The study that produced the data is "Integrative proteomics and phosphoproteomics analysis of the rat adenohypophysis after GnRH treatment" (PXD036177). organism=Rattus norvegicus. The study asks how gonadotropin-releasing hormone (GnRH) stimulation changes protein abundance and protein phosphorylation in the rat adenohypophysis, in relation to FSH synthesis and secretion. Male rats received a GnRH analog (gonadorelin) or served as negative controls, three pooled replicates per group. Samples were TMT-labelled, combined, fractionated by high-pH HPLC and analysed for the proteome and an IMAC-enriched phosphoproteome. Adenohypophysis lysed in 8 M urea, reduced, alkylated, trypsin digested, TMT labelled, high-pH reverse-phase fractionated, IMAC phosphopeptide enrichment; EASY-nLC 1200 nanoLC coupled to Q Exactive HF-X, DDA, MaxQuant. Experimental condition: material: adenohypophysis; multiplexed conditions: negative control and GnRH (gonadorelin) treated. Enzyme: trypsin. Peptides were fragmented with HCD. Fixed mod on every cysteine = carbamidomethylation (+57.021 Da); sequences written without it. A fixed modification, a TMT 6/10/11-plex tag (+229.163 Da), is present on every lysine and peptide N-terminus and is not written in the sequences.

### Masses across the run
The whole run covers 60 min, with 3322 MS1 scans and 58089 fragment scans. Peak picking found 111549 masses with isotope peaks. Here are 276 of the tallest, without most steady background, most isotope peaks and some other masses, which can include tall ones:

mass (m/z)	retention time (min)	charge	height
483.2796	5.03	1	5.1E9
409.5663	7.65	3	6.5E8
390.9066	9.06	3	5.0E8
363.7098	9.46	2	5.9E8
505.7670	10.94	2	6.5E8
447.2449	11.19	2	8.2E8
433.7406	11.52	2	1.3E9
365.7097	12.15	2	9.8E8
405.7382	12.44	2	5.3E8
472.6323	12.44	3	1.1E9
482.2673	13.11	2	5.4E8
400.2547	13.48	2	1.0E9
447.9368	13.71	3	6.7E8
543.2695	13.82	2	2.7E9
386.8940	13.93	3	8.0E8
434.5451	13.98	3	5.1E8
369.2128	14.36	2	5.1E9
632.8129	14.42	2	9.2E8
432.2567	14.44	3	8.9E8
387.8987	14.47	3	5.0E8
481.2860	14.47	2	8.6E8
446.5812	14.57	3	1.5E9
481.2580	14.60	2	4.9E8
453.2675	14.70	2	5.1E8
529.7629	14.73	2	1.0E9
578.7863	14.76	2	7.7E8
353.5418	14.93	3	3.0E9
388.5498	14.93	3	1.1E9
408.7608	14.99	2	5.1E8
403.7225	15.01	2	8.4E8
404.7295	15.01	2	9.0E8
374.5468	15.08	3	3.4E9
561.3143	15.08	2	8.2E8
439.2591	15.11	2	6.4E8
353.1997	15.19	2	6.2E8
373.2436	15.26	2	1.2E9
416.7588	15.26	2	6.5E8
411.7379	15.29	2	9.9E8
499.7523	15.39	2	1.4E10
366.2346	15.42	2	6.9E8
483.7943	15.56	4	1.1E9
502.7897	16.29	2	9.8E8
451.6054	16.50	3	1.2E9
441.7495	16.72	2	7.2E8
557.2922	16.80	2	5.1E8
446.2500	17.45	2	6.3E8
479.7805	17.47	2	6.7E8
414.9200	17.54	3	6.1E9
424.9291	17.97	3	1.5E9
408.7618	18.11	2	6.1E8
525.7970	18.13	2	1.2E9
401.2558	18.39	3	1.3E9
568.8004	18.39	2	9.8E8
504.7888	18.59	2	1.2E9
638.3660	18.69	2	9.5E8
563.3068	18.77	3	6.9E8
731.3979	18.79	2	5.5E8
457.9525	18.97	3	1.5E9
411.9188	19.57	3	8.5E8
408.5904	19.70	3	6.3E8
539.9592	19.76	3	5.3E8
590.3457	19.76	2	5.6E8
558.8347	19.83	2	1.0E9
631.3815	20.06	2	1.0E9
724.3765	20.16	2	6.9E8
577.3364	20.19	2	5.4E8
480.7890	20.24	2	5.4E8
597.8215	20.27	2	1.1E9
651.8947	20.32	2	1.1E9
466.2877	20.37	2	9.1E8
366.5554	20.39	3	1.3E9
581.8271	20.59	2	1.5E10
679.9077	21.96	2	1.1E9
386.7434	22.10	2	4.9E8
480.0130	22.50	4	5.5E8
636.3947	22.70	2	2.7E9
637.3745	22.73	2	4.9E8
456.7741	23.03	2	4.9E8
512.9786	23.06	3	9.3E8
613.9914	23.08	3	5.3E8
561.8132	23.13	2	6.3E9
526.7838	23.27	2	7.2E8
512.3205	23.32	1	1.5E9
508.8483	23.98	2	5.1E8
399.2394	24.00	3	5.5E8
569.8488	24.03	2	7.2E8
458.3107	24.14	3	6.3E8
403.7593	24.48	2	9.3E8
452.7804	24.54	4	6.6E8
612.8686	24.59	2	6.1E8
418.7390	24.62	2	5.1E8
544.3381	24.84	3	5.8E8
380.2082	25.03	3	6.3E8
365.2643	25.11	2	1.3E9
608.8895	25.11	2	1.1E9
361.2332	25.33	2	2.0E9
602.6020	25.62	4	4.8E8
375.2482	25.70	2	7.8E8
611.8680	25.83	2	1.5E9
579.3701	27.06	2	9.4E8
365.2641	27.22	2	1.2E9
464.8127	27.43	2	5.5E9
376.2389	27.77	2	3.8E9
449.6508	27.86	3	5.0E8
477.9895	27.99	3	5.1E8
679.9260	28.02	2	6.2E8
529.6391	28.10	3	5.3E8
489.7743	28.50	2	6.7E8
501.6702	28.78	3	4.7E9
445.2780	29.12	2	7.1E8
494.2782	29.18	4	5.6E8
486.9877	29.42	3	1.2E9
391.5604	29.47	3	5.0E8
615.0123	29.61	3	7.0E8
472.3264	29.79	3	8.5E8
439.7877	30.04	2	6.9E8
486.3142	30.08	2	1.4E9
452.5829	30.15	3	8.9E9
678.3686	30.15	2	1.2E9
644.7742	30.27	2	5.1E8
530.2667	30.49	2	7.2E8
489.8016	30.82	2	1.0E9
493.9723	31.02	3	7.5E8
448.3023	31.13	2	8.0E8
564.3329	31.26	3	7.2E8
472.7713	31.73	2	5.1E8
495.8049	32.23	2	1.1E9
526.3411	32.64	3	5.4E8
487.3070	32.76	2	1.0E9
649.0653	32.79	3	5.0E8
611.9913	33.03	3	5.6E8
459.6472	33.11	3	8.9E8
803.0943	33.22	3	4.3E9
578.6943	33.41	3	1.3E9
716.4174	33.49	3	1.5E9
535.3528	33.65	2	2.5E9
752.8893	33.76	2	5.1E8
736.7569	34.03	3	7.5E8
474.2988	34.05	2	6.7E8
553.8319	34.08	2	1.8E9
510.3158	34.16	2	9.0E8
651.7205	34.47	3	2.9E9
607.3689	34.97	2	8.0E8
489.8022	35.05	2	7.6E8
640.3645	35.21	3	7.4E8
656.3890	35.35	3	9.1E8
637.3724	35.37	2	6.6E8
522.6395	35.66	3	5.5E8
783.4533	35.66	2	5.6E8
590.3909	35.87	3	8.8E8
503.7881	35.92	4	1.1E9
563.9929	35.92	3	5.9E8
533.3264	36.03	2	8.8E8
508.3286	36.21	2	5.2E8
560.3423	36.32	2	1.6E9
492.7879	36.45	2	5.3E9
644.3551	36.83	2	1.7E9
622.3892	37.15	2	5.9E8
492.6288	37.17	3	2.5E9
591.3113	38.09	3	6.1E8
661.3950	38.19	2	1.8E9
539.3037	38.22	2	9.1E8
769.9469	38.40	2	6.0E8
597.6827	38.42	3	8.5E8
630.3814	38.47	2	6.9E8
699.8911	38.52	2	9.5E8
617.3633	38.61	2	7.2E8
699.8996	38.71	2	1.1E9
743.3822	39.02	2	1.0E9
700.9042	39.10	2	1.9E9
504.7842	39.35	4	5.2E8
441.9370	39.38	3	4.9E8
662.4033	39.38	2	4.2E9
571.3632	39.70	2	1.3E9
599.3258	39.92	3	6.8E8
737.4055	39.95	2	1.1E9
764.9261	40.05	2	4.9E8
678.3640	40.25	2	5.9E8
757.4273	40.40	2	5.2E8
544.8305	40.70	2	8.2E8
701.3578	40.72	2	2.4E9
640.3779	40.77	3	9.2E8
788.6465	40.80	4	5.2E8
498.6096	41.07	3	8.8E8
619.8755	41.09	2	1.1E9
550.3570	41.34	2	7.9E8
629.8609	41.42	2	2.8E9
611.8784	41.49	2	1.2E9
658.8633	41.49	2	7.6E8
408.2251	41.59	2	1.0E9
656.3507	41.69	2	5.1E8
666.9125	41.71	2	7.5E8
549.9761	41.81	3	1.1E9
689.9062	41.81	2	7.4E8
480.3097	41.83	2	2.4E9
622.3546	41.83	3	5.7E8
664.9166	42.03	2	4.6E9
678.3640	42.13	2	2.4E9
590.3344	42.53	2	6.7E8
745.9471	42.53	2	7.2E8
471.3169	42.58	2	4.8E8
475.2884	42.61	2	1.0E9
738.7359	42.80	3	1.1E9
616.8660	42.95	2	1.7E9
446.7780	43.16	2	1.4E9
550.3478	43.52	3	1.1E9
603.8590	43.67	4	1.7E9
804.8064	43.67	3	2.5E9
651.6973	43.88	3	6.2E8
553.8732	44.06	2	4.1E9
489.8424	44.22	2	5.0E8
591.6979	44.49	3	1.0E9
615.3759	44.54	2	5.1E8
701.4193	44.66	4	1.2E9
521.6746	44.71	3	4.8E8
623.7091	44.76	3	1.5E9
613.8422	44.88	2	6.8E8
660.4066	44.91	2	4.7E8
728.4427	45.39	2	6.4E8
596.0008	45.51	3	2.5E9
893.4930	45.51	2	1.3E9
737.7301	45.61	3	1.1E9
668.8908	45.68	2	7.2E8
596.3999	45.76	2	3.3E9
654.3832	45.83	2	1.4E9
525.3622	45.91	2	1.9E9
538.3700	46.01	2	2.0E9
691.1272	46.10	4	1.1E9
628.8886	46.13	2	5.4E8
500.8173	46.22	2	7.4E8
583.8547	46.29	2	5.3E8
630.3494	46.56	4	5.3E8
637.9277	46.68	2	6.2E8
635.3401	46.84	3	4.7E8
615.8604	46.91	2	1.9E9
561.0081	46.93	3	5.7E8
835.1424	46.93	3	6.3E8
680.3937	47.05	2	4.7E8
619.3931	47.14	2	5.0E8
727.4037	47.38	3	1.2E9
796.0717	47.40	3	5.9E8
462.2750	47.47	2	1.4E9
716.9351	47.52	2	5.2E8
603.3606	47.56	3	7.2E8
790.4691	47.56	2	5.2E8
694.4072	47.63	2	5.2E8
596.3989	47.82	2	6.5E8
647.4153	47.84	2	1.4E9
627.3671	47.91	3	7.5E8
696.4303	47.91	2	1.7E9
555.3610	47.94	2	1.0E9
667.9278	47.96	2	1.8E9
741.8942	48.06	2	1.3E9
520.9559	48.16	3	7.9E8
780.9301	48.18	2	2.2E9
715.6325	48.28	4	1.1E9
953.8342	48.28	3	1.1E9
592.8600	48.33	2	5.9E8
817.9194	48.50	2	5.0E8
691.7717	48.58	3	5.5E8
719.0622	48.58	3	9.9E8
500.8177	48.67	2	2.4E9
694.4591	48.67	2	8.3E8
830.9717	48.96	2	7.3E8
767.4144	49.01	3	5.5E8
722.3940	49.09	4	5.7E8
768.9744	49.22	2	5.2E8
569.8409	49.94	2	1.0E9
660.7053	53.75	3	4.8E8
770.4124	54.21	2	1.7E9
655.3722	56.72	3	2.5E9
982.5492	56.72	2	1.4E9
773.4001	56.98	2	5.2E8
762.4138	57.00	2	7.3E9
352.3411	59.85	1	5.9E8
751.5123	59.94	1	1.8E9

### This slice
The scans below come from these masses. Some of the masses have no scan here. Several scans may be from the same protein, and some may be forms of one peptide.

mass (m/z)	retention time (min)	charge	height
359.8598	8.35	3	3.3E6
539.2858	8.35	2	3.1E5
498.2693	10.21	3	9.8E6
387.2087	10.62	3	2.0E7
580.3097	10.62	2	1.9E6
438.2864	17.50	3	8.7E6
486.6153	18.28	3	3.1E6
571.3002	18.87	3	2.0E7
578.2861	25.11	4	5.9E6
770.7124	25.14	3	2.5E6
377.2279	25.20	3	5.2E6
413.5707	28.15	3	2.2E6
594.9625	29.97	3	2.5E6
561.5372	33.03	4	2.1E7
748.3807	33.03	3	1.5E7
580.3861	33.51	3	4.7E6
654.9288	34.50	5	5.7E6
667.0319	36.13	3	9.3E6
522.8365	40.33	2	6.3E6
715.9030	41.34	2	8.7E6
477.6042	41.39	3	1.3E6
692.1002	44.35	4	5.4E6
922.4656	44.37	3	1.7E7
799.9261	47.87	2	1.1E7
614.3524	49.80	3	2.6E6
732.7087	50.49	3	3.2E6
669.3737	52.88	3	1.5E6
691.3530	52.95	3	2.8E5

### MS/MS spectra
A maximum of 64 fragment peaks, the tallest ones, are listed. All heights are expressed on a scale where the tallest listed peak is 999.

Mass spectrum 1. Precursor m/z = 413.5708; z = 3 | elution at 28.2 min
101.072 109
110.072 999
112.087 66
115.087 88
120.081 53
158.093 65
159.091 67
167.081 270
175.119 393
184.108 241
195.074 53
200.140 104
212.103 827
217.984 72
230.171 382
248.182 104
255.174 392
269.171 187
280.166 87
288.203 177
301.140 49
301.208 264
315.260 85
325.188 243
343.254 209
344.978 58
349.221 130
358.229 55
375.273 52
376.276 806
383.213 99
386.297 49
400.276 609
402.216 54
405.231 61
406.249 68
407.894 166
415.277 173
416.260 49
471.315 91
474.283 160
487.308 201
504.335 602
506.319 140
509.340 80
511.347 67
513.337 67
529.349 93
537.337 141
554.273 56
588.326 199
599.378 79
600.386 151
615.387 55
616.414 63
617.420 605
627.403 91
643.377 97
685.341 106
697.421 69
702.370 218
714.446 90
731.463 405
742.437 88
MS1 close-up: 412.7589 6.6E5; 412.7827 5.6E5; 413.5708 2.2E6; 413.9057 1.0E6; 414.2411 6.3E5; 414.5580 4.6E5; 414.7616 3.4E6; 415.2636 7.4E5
Explained peaks:
mz,ion
175.119,y1
288.203,y2
474.283,y3
588.326,y4
702.370,y5
343.254,b1
400.276,b2
537.337,b3
269.171,b3++
383.213,b5++
158.093,y1-NH3
685.341,y5-NH3
315.260,a1
509.340,a3
407.894,prec-NH3+++
110.072,Imm-H
112.087,Imm-R-NH3
159.091,Imm-W
230.171,intact tag
Potential peptides:
- LGHNNWLR, probability 99%
From: E3 ubiquitin-protein ligase UBR4 (Ubr4, Q2TL32)

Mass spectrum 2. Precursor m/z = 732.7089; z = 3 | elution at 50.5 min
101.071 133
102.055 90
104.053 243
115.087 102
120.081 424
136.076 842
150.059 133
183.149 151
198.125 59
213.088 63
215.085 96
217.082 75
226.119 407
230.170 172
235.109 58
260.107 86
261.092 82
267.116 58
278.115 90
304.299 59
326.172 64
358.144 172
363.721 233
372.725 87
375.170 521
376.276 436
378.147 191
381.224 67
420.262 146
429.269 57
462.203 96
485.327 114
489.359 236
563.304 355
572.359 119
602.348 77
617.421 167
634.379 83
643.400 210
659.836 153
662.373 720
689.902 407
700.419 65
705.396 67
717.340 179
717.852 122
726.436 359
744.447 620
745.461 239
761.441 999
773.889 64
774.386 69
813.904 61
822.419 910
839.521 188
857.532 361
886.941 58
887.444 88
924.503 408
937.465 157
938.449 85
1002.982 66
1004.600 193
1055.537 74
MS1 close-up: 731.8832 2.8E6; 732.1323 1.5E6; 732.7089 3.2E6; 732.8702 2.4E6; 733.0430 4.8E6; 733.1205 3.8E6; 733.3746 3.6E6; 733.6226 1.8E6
Explained peaks:
mz,ion
150.059,y1
278.115,y2
375.170,y3
462.203,y4
485.327,b3
572.359,b4
643.400,b5
744.447,b6
857.532,b7
1004.600,b8
260.107,y2-H2O
261.092,y2-NH3
358.144,y3-NH3
726.436,b6-H2O
839.521,b7-H2O
101.071,Imm-Q
102.055,Imm-E
104.053,Imm-M
120.081,Imm-F
230.170,intact tag
Potential peptides:
- AALSATIFSEGQTLDSPQM, probability 99%
From: Methylthioribose-1-phosphate isomerase (Mri1, Q5HZE4)

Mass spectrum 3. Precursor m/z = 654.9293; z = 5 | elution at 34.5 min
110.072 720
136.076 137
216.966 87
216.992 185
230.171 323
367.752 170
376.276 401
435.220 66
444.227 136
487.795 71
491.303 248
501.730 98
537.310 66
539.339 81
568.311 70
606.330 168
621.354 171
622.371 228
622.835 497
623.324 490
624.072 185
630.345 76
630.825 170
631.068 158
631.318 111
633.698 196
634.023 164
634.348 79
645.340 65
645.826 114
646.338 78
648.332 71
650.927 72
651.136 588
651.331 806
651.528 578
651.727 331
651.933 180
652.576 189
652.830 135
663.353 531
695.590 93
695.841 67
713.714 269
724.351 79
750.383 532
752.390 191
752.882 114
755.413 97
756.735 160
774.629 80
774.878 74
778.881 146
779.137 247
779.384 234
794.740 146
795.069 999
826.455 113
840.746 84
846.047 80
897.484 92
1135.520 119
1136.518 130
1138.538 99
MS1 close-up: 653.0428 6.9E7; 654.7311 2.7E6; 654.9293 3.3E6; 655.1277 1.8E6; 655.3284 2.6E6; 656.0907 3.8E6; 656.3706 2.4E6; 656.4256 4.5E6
Explained peaks:
mz,ion
376.276,y1
491.303,y2
606.330,y3
663.353,y4
750.383,y5
444.227,y6++
846.047,y17+++
367.752,b2++
752.390,b8++
713.714,b11+++
756.735,b12+++
795.069,b13+++
840.746,b14+++
645.340,y4-H2O
435.220,y6-H2O++
651.136,prec-H2O^5
651.331,prec-NH3^5
110.072,Imm-H
136.076,Imm-Y
230.171,intact tag
646.338,y4-H2O M+1
651.528,prec-NH3^5 M+1
651.727,prec-NH3^5 M+2
651.933,prec-NH3^5 M+3
Potential peptides:
- FKPYCSFDKYDEDHSGDDK selected as M+1, probability 90%
From: E3 ubiquitin-protein ligase UBR4 (Ubr4, Q2TL32)

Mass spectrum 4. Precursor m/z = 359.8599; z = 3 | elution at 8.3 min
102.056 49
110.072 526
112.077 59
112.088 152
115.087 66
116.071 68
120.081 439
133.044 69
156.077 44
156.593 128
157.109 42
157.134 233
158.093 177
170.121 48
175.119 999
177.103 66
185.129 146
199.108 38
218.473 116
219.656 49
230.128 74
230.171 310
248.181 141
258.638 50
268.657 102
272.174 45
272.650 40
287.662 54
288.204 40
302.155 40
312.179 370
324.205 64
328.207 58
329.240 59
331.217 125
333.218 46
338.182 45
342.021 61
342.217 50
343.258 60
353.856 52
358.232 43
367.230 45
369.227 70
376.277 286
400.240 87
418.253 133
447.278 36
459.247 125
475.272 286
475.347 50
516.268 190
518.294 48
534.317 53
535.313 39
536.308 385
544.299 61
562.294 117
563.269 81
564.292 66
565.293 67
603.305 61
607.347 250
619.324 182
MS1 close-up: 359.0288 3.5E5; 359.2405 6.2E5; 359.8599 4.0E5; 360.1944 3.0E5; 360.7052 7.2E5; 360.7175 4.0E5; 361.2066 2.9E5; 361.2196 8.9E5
Explained peaks:
mz,ion
175.119,y1
312.179,y2
156.593,y2++
459.247,y3
230.128,y3++
516.268,y4
258.638,y4++
603.305,y5
302.155,y5++
331.217,b1
418.253,b2
475.272,b3
619.324,b5
157.109,y1-H2O
158.093,y1-NH3
400.240,b2-H2O
544.299,b4-H2O
447.278,a3
353.856,prec-H2O+++
110.072,Imm-H
112.088,Imm-R-NH3
120.081,Imm-F
230.171,intact tag
Potential peptides:
- TSGSGFHR, probability 99%
From: Pre-mRNA-splicing regulator WTAP (Wtap, A0A8I5XW36)

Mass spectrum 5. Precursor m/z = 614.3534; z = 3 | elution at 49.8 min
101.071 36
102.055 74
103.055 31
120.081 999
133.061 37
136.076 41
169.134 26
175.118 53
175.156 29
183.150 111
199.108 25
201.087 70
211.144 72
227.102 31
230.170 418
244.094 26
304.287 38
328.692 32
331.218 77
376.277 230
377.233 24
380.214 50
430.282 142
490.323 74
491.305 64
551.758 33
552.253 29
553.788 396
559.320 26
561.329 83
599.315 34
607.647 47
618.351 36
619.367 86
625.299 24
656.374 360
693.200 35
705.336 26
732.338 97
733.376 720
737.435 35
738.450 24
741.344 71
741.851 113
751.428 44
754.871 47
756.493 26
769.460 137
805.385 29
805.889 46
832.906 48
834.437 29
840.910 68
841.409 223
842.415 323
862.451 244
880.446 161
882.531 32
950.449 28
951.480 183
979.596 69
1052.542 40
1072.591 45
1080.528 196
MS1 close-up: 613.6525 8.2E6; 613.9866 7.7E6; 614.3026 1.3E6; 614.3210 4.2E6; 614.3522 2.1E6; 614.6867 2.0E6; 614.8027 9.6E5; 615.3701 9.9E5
Explained peaks:
mz,ion
175.118,y1
430.282,y4
559.320,y5
656.374,y6
328.692,y6++
769.460,y7
979.596,y9
490.323,b2
619.367,b3
862.451,b5
1072.591,b7
101.071,Imm-Q
102.055,Imm-E
120.081,Imm-F
230.170,intact tag
Potential peptides:
- FLEDQPIIPELAAR, probability 99%
From: Anoctamin (Ano8, A0A8I6GCQ3)

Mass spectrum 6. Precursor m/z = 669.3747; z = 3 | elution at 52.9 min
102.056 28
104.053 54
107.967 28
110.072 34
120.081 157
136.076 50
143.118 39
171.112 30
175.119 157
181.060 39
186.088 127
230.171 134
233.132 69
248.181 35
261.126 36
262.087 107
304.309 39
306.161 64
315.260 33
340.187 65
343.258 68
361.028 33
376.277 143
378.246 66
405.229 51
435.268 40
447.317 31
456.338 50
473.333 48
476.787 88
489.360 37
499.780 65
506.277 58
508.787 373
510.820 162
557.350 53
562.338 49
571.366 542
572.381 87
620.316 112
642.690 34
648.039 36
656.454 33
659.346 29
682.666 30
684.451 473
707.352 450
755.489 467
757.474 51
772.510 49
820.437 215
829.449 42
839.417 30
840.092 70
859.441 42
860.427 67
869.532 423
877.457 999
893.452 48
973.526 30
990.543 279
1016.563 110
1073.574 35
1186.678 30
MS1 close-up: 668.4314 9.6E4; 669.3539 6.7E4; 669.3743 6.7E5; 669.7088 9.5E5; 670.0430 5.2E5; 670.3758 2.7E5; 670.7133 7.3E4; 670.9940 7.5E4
Explained peaks:
mz,ion
175.119,y1
306.161,y2
405.229,y3
506.277,y4
620.316,y5
707.352,y6
820.437,y7
877.457,y8
990.543,y9
343.258,b1
456.338,b2
571.366,b3
684.451,b4
755.489,b5
869.532,b6
1016.563,b7
1186.678,b9
859.441,y8-H2O
860.427,y8-NH3
1073.574,y10-CH4SO
315.260,a1
656.454,a4
648.039,prec-CH4SO+++
143.118,internal-LG-CO
171.112,internal-LG
186.088,internal-AN
233.132,internal-M[+15.9949]L-CO
261.126,internal-M[+15.9949]L
262.087,internal-NM[+15.9949]
104.053,Imm-M
230.171,intact tag
Potential peptides:
- ILDIANM[+15.9949]LGLSNTVMR, probability 99%
From: Golgi SNAP receptor complex member 2 (Gosr2, O35165)

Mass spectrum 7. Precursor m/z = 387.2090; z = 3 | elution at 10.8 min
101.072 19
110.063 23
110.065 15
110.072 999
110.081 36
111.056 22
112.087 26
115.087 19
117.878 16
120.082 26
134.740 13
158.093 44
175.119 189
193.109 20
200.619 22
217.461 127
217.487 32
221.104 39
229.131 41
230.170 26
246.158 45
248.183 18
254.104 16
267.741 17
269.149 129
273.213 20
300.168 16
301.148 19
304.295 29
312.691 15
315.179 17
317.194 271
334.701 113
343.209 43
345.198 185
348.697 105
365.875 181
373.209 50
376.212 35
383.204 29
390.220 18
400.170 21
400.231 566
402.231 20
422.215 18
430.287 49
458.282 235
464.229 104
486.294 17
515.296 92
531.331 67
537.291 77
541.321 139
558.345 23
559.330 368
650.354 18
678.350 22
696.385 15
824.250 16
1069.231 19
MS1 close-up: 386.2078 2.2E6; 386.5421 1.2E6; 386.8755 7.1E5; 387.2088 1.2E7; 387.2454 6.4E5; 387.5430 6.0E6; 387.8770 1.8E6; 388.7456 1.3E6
Explained peaks:
mz,ion
175.119,y1
246.158,y2
317.194,y3
464.229,y4
301.148,y5++
345.198,b1
458.282,b2
559.330,b3
696.385,b4
348.697,b4++
422.215,b5++
158.093,y1-NH3
229.131,y2-NH3
300.168,y3-NH3
400.231,y4-CH4SO
537.291,y5-CH4SO
269.149,y5-CH4SO++
541.321,b3-H2O
430.287,a2
531.331,a3
365.875,prec-CH4SO+++
110.072,Imm-H
112.087,Imm-R-NH3
230.170,intact tag
Potential peptides:
- DLTHM[+15.9949]AAR, probability 99%
From: Methylthioribose-1-phosphate isomerase (Mri1, Q5HZE4)

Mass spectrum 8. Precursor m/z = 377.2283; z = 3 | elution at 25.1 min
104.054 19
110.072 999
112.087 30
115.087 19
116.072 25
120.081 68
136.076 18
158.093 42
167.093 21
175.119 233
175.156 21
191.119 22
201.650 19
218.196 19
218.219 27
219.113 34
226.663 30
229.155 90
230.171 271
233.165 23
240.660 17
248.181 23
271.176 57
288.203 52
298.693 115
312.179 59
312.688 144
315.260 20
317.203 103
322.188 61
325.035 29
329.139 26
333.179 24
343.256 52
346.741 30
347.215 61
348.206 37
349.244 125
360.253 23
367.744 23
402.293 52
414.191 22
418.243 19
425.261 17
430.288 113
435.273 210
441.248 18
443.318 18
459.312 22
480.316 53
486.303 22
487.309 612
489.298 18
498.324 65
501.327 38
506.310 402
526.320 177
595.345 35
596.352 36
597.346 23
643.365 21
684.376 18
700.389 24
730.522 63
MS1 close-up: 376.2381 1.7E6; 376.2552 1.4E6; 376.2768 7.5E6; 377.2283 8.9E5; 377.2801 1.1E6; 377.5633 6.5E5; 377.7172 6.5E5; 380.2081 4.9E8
Explained peaks:
mz,ion
175.119,y1
288.203,y2
435.273,y3
506.310,y4
643.365,y5
322.188,y5++
700.389,y6
317.203,b1
430.288,b2
487.309,b3
312.688,b4++
348.206,b5++
158.093,y1-NH3
271.176,y2-NH3
418.243,y3-NH3
402.293,a2
459.312,a3
191.119,internal-AF-CO
219.113,internal-AF
110.072,Imm-H
112.087,Imm-R-NH3
120.081,Imm-F
230.171,intact tag
Potential peptides:
- SIGHAFIR, probability 99%
From: Palmitoyl-protein thioesterase ABHD10, mitochondrial (Abhd10, Q5I0K5)

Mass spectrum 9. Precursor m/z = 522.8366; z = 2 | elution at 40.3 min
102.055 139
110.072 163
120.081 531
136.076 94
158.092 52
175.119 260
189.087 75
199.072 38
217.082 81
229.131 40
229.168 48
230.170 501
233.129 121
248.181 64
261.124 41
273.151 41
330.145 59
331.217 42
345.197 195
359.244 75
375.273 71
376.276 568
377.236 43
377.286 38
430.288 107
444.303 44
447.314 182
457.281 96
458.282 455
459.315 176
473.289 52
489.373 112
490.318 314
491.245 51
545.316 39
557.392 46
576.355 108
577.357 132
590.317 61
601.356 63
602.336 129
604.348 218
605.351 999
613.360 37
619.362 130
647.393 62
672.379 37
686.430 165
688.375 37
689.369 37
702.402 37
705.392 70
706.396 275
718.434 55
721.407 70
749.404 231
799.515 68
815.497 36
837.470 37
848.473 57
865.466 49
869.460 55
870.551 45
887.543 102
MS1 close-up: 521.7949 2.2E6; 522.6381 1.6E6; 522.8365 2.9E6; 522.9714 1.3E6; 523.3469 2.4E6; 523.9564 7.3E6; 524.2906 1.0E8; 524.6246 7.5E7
Explained peaks:
mz,ion
175.119,y1
359.244,y3
331.217,b1
444.303,b2
557.392,b3
686.430,b4
799.515,b5
870.551,b6
158.092,y1-NH3
229.131,y2-NH3
102.055,Imm-E
230.170,intact tag
Potential peptides:
- TILELAR, probability 70%
- TLLELAR, probability 15%
Leucine and isoleucine cannot be told apart here.
From: Anoctamin (Ano8, A0A8I6GCQ3)
Likely interfering peptide: LSDGFVAAEAK/3 at m/z 522.64, with y1 376.276, b2 430.288, y2 447.314, b3 545.316, y3 576.355, b4 602.336, y4 647.393, y5 718.434, b5 749.404, b6 848.473

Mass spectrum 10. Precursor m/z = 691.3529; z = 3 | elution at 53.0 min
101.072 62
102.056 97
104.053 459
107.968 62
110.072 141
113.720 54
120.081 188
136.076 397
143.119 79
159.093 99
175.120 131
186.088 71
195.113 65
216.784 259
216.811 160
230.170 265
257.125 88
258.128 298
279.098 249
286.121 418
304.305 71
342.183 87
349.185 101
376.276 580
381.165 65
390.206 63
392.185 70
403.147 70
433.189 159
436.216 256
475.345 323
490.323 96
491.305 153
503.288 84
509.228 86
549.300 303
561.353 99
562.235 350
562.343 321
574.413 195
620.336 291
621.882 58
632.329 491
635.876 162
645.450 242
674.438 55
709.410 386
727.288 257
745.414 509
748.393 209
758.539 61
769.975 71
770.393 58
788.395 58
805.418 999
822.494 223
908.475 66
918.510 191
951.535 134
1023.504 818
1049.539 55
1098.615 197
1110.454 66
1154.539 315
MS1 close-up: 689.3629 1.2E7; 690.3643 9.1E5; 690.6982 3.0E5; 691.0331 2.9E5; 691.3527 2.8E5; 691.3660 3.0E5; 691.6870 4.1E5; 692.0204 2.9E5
Explained peaks:
mz,ion
175.120,y1
349.185,y3
436.216,y4
549.300,y5
620.336,y6
748.393,y7
805.418,y8
918.510,y9
1049.539,y10
390.206,b1
503.288,b2
632.329,b3
745.414,b4
908.475,b5
1023.504,b6
1154.539,b7
788.395,y8-NH3
186.088,internal-GQ
257.125,internal-GQA
279.098,internal-YD
392.185,internal-IYD
101.072,Imm-Q
102.056,Imm-E
104.053,Imm-M
136.076,Imm-Y
230.170,intact tag
Potential peptides:
- CLEIYDMIGQAISSSR, probability 99%
From: E3 ubiquitin-protein ligase UBR4 (Ubr4, Q2TL32)

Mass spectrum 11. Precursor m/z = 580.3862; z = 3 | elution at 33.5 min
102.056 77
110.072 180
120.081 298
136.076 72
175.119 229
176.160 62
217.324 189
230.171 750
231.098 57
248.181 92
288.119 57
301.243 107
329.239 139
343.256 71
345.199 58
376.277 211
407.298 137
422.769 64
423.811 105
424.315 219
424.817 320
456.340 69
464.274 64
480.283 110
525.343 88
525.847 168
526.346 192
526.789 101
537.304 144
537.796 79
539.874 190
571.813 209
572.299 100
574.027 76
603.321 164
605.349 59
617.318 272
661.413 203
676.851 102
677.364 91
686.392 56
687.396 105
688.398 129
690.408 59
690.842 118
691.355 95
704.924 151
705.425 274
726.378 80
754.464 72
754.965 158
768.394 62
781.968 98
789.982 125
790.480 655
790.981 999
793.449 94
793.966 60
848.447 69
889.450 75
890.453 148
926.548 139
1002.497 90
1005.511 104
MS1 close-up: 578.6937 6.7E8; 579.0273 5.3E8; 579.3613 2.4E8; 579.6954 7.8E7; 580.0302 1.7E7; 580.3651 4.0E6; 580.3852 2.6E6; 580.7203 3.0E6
Explained peaks:
mz,ion
376.277,y1
661.413,y4
926.548,y7
343.256,b1
456.340,b2
407.298,b3++
539.874,b6++
230.171,intact tag
Potential peptides:
- LIKPPAPTSK, probability 90%
From: E3 ubiquitin-protein ligase UBR4 (Ubr4, Q2TL32)

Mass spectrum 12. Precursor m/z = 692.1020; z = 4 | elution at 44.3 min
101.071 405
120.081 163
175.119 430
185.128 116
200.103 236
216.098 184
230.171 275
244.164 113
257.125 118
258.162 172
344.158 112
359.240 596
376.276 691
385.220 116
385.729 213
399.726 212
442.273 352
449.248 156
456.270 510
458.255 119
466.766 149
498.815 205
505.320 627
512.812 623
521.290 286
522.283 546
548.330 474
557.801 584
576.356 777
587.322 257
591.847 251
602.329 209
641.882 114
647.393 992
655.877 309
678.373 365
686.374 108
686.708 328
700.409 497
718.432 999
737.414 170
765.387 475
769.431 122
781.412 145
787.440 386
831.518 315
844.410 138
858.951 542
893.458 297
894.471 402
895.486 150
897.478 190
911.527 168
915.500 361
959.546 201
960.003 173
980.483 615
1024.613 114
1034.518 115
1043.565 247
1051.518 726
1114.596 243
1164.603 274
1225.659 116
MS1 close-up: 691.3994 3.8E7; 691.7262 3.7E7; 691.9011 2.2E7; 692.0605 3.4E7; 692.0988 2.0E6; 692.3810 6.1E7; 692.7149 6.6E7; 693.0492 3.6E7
Explained peaks:
mz,ion
376.276,y1
897.478,y5
1034.518,y6
521.290,b2
893.458,y13-H2O++
844.410,b5-NH3
1043.565,b7-H2O
101.071,Imm-Q
120.081,Imm-F
230.171,intact tag
Potential peptides:
- QYPWGTVQVENEAHCDFVK, probability 60%
From: Septin (Septin6, A0A8I6AA08), if the peptide is right
Likely interfering peptide: IEDLSQQAQLAAAEK/3 at m/z 691.73, with y2 505.320, y3 576.356, b3 587.322, y4 647.393, b4 700.409, y5 718.432, b5 787.440, y6 831.518, b6 915.500, b8 1114.596

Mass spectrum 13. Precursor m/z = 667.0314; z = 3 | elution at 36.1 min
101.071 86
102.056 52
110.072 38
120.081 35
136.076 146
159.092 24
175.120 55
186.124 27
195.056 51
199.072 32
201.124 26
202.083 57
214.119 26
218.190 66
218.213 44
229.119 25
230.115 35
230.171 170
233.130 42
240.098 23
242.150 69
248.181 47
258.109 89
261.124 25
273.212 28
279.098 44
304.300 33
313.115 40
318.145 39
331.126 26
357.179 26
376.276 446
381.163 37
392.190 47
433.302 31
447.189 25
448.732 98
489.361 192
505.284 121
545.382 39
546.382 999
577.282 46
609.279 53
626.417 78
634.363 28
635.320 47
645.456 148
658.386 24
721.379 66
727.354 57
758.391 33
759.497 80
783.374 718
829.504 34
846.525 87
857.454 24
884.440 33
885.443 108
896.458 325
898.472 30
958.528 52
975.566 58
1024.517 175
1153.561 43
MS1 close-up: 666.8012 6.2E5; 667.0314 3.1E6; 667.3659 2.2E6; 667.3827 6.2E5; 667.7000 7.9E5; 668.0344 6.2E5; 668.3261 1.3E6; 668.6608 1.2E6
Explained peaks:
mz,ion
376.276,y1
489.361,y2
546.382,y3
645.456,y4
759.497,y5
846.525,y6
975.566,y7
505.284,b3
783.374,b5
896.458,b6
1024.517,b7
1153.561,b8
829.504,y6-NH3
186.124,internal-NV-CO
201.124,internal-DL-CO
202.083,internal-SN
214.119,internal-NV
229.119,internal-DL
230.115,internal-QE-CO
240.098,internal-QE-H2O
242.150,internal-LQ
258.109,internal-QE
279.098,internal-YD
313.115,internal-ESN-H2O
331.126,internal-ESN
357.179,internal-DLQ
101.071,Imm-Q
102.056,Imm-E
136.076,Imm-Y
230.171,intact tag
Potential peptides:
- SSTYDLQESNVGLK, probability 99%
From: Septin (Septin6, A0A8I6AA08)

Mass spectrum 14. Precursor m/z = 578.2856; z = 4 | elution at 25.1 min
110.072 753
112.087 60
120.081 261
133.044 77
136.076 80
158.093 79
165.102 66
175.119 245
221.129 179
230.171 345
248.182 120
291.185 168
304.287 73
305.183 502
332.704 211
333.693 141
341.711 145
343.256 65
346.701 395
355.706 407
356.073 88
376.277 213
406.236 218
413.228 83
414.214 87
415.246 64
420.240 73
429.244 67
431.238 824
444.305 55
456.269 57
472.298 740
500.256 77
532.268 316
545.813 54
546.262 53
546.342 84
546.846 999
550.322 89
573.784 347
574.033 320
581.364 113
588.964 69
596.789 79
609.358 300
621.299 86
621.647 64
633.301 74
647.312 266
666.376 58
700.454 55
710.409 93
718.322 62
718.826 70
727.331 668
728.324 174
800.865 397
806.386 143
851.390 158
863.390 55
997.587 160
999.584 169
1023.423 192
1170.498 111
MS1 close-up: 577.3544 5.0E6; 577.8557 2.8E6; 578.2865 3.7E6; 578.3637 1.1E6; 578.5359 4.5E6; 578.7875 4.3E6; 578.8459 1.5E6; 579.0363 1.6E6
Explained peaks:
mz,ion
175.119,y1
431.238,y4
546.262,y5
806.386,y7
532.268,y9++
596.789,y10++
647.312,y11++
727.331,y12++
800.865,y13++
851.390,y14++
343.256,b1
472.298,b2
609.358,b3
305.183,b3++
710.409,b4
355.706,b4++
429.244,b5++
588.964,b12+++
158.093,y1-NH3
413.228,y4-H2O
414.214,y4-NH3
718.322,y12-H2O++
718.826,y12-NH3++
346.701,b4-H2O++
420.240,b5-H2O++
500.256,b6-H2O++
444.305,a2
581.364,a3
573.784,prec-H2O++++
574.033,prec-NH3++++
110.072,Imm-H
112.087,Imm-R-NH3
120.081,Imm-F
133.044,Imm-C(cam)
136.076,Imm-Y
230.171,intact tag
Potential peptides:
- LEHTFCTETRPYN[+0.9840]QGAR, probability 99%
From: Methylthioribose-1-phosphate isomerase (Mri1, Q5HZE4)

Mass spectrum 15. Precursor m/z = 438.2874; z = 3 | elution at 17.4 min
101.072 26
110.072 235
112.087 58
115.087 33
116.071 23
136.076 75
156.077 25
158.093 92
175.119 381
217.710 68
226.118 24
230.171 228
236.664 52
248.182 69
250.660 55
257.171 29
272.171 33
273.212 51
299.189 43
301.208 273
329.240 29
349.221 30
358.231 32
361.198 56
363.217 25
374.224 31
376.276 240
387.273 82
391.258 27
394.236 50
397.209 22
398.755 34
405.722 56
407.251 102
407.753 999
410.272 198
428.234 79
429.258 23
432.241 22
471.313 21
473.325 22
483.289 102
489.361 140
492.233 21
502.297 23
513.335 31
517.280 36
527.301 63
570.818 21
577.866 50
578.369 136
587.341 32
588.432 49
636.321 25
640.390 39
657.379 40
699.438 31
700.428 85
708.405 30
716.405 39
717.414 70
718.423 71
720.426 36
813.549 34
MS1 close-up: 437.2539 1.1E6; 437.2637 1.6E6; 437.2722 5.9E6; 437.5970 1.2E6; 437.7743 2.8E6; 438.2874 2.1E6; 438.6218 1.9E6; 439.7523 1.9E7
Explained peaks:
mz,ion
376.276,y1
489.361,y2
588.432,y3
813.549,y5
250.660,b2++
299.189,b3++
363.217,b4++
398.755,y5-NH3++
483.289,b2-NH3
708.405,b4-NH3
101.072,Imm-Q
112.087,Imm-R-NH3
230.171,intact tag
Potential peptides:
- RNPQVLK, probability 90%
From: Peptidyl-tRNA hydrolase 2, mitochondrial (Ptrh2, F6S1A7)

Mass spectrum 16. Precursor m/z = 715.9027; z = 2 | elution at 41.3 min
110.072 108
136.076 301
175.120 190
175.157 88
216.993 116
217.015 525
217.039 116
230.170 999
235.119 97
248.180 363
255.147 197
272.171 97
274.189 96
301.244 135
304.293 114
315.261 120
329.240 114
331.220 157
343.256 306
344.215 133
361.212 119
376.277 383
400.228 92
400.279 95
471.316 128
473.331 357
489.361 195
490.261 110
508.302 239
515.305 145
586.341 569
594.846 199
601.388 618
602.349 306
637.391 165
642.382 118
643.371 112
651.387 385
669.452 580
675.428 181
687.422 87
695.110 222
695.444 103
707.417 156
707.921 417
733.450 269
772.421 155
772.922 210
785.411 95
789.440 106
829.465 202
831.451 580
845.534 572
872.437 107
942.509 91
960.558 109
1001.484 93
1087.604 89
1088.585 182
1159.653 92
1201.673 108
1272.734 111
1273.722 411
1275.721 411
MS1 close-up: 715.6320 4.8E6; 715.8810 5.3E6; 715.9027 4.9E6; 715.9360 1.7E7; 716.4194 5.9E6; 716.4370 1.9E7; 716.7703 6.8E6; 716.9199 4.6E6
Explained peaks:
mz,ion
175.120,y1
272.171,y2
400.228,y3
1087.604,y9
344.215,b1
642.382,b4
789.440,b5
1159.653,b8
255.147,y2-NH3
772.421,b5-NH3
230.170,intact tag
Potential peptides:
- NLQGFLEQPR, probability 90%
From: E3 ubiquitin-protein ligase UBR4 (Ubr4, Q2TL32)

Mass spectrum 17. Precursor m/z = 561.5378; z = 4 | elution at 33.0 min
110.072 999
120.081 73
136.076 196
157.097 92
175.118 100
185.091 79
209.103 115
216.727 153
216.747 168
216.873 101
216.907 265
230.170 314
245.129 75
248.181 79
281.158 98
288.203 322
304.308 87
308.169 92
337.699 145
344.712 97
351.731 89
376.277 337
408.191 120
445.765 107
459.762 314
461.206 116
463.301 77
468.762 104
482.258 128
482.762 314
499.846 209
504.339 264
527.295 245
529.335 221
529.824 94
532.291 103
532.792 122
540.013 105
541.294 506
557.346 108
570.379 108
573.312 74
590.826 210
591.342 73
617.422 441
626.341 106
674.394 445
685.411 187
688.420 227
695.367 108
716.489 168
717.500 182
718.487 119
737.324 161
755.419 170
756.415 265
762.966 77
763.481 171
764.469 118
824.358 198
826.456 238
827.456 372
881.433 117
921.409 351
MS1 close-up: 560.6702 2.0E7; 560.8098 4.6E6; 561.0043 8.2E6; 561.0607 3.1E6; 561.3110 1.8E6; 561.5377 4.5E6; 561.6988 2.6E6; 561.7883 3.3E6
Explained peaks:
mz,ion
175.118,y1
288.203,y2
737.324,y6
824.358,y7
921.409,y8
461.206,y8++
281.158,b3++
674.394,b4
337.699,b4++
459.762,b6++
541.294,b7++
590.826,b8++
626.341,b9++
532.291,b7-H2O++
308.169,internal-HGI
408.191,internal-PFY
110.072,Imm-H
120.081,Imm-F
136.076,Imm-Y
230.170,intact tag
532.792,b7-H2O++ M+1
Potential peptides:
- HHGIPFYVAAPSSSCDLR, probability 99%
From: Methylthioribose-1-phosphate isomerase (Mri1, Q5HZE4)

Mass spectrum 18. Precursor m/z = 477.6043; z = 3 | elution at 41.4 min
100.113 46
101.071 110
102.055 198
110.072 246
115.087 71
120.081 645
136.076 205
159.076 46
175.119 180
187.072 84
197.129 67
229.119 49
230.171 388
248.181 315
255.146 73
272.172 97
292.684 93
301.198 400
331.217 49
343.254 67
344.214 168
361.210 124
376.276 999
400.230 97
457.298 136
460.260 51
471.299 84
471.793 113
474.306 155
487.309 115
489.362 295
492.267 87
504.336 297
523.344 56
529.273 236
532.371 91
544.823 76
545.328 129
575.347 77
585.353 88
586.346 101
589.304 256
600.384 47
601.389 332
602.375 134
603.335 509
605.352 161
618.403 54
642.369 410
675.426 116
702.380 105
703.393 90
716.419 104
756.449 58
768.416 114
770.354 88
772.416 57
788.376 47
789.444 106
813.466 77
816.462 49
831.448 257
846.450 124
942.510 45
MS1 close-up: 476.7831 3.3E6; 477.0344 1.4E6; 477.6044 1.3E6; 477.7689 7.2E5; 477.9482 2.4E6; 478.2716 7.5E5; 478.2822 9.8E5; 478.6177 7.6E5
The same neutral mass as scan 16, in a different charge state and at about the same time. Recurring here: scan 16's b1, b4, b5, y1, y2 and y3.
Explained peaks:
mz,ion
175.119,y1
272.172,y2
400.230,y3
529.273,y4
846.450,y7
344.214,b1
457.298,b2
585.353,b3
642.369,b4
789.444,b5
255.146,y2-NH3
772.416,b5-NH3
101.071,Imm-Q
102.055,Imm-E
120.081,Imm-F
230.171,intact tag
Potential peptides:
- NLQGFLEQPR, probability 99%
From: E3 ubiquitin-protein ligase UBR4 (Ubr4, Q2TL32)
Likely interfering peptide: MLEIDPQK/3 at m/z 477.95, with y1 376.276, y2 504.336, y3 601.389, b3 603.335, b4 716.419, b5 831.448

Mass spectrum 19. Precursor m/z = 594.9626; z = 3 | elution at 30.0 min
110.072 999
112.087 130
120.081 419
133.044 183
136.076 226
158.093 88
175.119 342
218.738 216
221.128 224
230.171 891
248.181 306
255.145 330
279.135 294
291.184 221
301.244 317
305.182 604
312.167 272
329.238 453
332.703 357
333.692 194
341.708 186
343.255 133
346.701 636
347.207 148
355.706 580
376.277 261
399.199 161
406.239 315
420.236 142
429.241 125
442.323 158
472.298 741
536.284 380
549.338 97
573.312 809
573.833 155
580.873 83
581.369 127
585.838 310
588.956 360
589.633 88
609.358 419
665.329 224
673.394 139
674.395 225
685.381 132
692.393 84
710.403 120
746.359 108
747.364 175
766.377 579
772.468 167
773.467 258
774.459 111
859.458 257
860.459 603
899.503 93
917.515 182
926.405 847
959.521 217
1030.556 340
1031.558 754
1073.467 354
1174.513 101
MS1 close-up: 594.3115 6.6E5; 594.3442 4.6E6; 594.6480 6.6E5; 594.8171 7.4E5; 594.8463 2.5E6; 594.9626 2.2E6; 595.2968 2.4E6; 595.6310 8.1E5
Compared with scan 14, the neutral mass is about 527.25 Da lighter. Recurring here: that scan's b1, b2, b3, b3++, b4, b4++ and b5++. Shifted by that mass: that scan's y7 to 279.135 (y2 here).
Explained peaks:
mz,ion
279.135,y2
536.284,y4
665.329,y5
766.377,y6
926.405,y7
1073.467,y8
1174.513,y9
343.255,b1
472.298,b2
609.358,b3
305.182,b3++
710.403,b4
355.706,b4++
429.241,b5++
692.393,b4-H2O
346.701,b4-H2O++
420.236,b5-H2O++
581.369,a3
588.956,prec-H2O+++
110.072,Imm-H
112.087,Imm-R-NH3
120.081,Imm-F
133.044,Imm-C(cam)
136.076,Imm-Y
230.171,intact tag
Potential peptides:
- LEHTFCTETRPY, probability 99%
From: Methylthioribose-1-phosphate isomerase (Mri1, Q5HZE4)

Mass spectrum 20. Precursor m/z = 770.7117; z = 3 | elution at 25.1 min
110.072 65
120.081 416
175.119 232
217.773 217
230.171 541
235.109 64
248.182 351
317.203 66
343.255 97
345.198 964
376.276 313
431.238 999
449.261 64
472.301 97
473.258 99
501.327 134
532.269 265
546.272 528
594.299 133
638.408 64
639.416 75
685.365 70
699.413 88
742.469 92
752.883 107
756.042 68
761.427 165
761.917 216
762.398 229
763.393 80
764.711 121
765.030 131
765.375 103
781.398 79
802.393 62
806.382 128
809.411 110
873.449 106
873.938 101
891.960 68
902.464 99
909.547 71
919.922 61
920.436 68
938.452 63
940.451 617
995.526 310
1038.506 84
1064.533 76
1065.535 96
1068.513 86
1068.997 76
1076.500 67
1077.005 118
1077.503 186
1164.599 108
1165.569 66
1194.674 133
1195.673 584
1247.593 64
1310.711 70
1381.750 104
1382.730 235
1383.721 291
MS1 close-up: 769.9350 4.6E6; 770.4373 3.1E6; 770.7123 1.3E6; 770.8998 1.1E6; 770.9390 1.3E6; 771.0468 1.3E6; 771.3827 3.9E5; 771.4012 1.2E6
The same neutral mass as scan 14, in a different charge state and at about the same time. Recurring here: that scan's b1, b2, y1, y4, y5, y7 and y9++.
Explained peaks:
mz,ion
175.119,y1
431.238,y4
546.272,y5
806.382,y7
532.269,y9++
919.922,y15++
343.255,b1
472.301,b2
1247.593,b8
752.883,b10++
940.451,b13++
1068.513,b16++
873.938,b12-H2O++
764.711,prec-H2O+++
765.030,prec-NH3+++
110.072,Imm-H
120.081,Imm-F
230.171,intact tag
Potential peptides:
- LEHTFCTETRPYN[+0.9840]QGAR, probability 70%
From: Methylthioribose-1-phosphate isomerase (Mri1, Q5HZE4), if the peptide is right

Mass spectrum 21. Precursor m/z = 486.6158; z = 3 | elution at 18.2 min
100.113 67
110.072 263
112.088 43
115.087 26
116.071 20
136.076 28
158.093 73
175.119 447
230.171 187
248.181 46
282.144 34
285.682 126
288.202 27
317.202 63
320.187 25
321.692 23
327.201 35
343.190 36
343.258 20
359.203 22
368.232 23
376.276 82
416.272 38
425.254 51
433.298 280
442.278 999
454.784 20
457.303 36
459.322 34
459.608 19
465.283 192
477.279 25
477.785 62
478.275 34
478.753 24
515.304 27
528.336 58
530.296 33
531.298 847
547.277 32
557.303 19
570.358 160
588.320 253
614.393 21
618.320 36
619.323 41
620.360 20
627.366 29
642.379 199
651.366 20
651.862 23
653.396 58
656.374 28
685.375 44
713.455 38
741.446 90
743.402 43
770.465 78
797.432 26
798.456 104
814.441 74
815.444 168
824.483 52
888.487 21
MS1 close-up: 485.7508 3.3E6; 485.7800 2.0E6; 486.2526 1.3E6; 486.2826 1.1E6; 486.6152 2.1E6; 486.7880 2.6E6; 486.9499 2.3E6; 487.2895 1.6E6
Explained peaks:
mz,ion
376.276,y1
433.298,y2
570.358,y3
285.682,y3++
359.203,y4++
343.258,b1
457.303,b2
528.336,b3
642.379,b4
741.446,b5
888.487,b6
416.272,y2-NH3
653.396,y4-CH4SO
327.201,y4-CH4SO++
824.483,b6-CH4SO
713.455,a5
465.283,prec-CH4SO+++
110.072,Imm-H
230.171,intact tag
Potential peptides:
- LNANVM[+15.9949]HGK, probability 99%
From: E3 ubiquitin-protein ligase UBR4 (Ubr4, Q2TL32)

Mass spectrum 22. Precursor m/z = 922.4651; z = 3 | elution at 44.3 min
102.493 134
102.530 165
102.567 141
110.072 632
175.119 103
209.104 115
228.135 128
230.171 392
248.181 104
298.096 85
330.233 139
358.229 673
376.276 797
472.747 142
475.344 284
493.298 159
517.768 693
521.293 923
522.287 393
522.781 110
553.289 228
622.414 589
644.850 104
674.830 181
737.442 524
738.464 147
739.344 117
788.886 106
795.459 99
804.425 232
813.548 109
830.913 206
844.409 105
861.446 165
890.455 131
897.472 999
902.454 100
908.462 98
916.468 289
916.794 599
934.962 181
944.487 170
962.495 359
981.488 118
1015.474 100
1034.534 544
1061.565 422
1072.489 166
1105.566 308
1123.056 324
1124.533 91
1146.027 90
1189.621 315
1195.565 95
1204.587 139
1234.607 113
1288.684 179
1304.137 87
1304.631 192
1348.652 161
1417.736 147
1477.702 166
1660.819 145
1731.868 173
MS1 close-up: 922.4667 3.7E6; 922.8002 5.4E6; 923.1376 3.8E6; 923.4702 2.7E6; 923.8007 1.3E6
Explained peaks:
mz,ion
376.276,y1
475.344,y2
622.414,y3
737.442,y4
897.472,y5
1034.534,y6
517.768,y6++
1105.566,y7
553.289,y7++
1234.607,y8
1348.652,y9
674.830,y9++
1477.702,y10
788.886,y11++
902.454,y13++
981.488,y15++
1123.056,y17++
1204.587,y18++
358.229,b1
521.293,b2
804.425,b4
861.446,b5
962.495,b6
1061.565,b7
1189.621,b8
1288.684,b9
1417.736,b10
1660.819,b12
1731.868,b13
934.962,b14++
1072.489,b16++
1146.027,b17++
1195.565,b18++
944.487,b6-H2O
330.233,a1
493.298,a2
916.468,prec-H2O+++
916.794,prec-NH3+++
209.104,internal-AH
228.135,internal-VQ
298.096,internal-HC
110.072,Imm-H
230.171,intact tag
Potential peptides:
- QYPWGTVQVENEAHCDFVK, probability 99%
From: Septin (Septin6, A0A8I6AA08)

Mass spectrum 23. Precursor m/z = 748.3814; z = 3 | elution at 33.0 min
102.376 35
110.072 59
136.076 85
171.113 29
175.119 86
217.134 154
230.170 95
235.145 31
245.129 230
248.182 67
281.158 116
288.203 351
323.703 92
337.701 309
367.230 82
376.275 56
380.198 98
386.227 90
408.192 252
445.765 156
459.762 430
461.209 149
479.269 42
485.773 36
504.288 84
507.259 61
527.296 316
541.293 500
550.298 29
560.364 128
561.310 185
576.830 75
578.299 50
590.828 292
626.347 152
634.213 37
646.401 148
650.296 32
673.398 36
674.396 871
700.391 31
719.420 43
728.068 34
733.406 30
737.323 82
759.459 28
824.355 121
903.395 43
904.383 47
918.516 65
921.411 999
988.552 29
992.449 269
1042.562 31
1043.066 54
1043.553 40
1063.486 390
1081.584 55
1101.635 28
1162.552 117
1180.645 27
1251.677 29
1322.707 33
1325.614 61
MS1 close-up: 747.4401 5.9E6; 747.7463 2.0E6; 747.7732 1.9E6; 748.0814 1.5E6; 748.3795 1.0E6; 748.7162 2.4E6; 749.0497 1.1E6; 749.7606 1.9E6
The same neutral mass as scan 17, at another charge and at about the same time. Shared peaks include that scan's b8++, b9++, y1, y2, y6, y7, y8 and y8++.
Explained peaks:
mz,ion
175.119,y1
288.203,y2
650.296,y5
737.323,y6
824.355,y7
921.411,y8
461.209,y8++
992.449,y9
1063.486,y10
1162.552,y11
1325.614,y12
367.230,b1
504.288,b2
561.310,b3
281.158,b3++
674.396,b4
337.701,b4++
386.227,b5++
918.516,b6
459.762,b6++
1081.584,b7
541.293,b7++
1180.645,b8
590.828,b8++
1251.677,b9
626.347,b9++
903.395,y8-H2O
904.383,y8-NH3
646.401,a4
171.113,internal-GI
217.134,internal-PF-CO
245.129,internal-PF
408.192,internal-PFY
507.259,internal-PFYV
578.299,internal-PFYVA
634.213,internal-PSSSCD
110.072,Imm-H
136.076,Imm-Y
230.170,intact tag
Potential peptides:
- HHGIPFYVAAPSSSCDLR, probability 99%
From: Methylthioribose-1-phosphate isomerase (Mri1, Q5HZE4)

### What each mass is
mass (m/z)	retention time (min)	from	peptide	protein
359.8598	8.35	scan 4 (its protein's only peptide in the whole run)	TSGSGFHR	Wtap (rests on one peptide)
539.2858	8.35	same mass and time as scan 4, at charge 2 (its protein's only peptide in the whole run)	TSGSGFHR	Wtap (rests on one peptide)
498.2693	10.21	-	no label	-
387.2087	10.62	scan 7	DLTHM[+15.9949]AAR	Mri1
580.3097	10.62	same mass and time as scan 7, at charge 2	DLTHM[+15.9949]AAR	Mri1
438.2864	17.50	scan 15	RNPQVLK	Ptrh2
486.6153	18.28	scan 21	LNANVM[+15.9949]HGK	Ubr4
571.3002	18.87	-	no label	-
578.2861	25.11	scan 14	LEHTFCTETRPYN[+0.9840]QGAR	Mri1
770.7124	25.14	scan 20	LEHTFCTETRPYN[+0.9840]QGAR (uncertain)	Mri1, if the peptide is right
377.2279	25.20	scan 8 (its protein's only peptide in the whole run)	SIGHAFIR	Abhd10 (rests on one peptide)
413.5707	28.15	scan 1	LGHNNWLR	Ubr4
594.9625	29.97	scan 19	LEHTFCTETRPY	Mri1
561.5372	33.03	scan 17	HHGIPFYVAAPSSSCDLR	Mri1
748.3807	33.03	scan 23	HHGIPFYVAAPSSSCDLR	Mri1
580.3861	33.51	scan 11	LIKPPAPTSK	Ubr4
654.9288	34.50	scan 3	FKPYCSFDKYDEDHSGDDK selected as M+1	Ubr4
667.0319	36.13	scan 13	SSTYDLQESNVGLK	Septin6
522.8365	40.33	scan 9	TILELAR (I or L uncertain)	Ano8
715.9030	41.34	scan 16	NLQGFLEQPR	Ubr4
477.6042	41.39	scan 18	NLQGFLEQPR	Ubr4
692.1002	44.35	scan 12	QYPWGTVQVENEAHCDFVK (uncertain)	Septin6, if the peptide is right
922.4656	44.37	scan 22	QYPWGTVQVENEAHCDFVK	Septin6
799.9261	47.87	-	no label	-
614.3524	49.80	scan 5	FLEDQPIIPELAAR	Ano8
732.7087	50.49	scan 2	AALSATIFSEGQTLDSPQM	Mri1
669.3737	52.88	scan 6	ILDIANM[+15.9949]LGLSNTVMR	Gosr2
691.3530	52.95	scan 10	CLEIYDMIGQAISSSR	Ubr4

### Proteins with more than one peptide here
- Scans 1, 3, 10, 11, 16, 18 and 21: 6 peptides of E3 ubiquitin-protein ligase UBR4 (Ubr4, Q2TL32). These scans cover residues 381-396, 1581-1589, 4034-4043, 4134-4141, 4649-4667 and 5024-5033 of its 5194 residues.
- Scans 2, 7, 14, 17, 19 and 23: 5 peptides of Methylthioribose-1-phosphate isomerase (Mri1, Q5HZE4). These scans cover residues 102-109, 194-210, 271-288 and 351-369 of its 369 residues. Scan 20 may belong here too.
- Scans 5 and 9: 2 peptides of Anoctamin (Ano8, A0A8I6GCQ3). These scans cover residues 189-202 and 548-554 of its 1101 residues.
- Scans 13 and 22: 2 peptides of Septin (Septin6, A0A8I6AA08). These scans cover residues 83-96 and 255-273 of its 448 residues. Scan 12 may belong here too.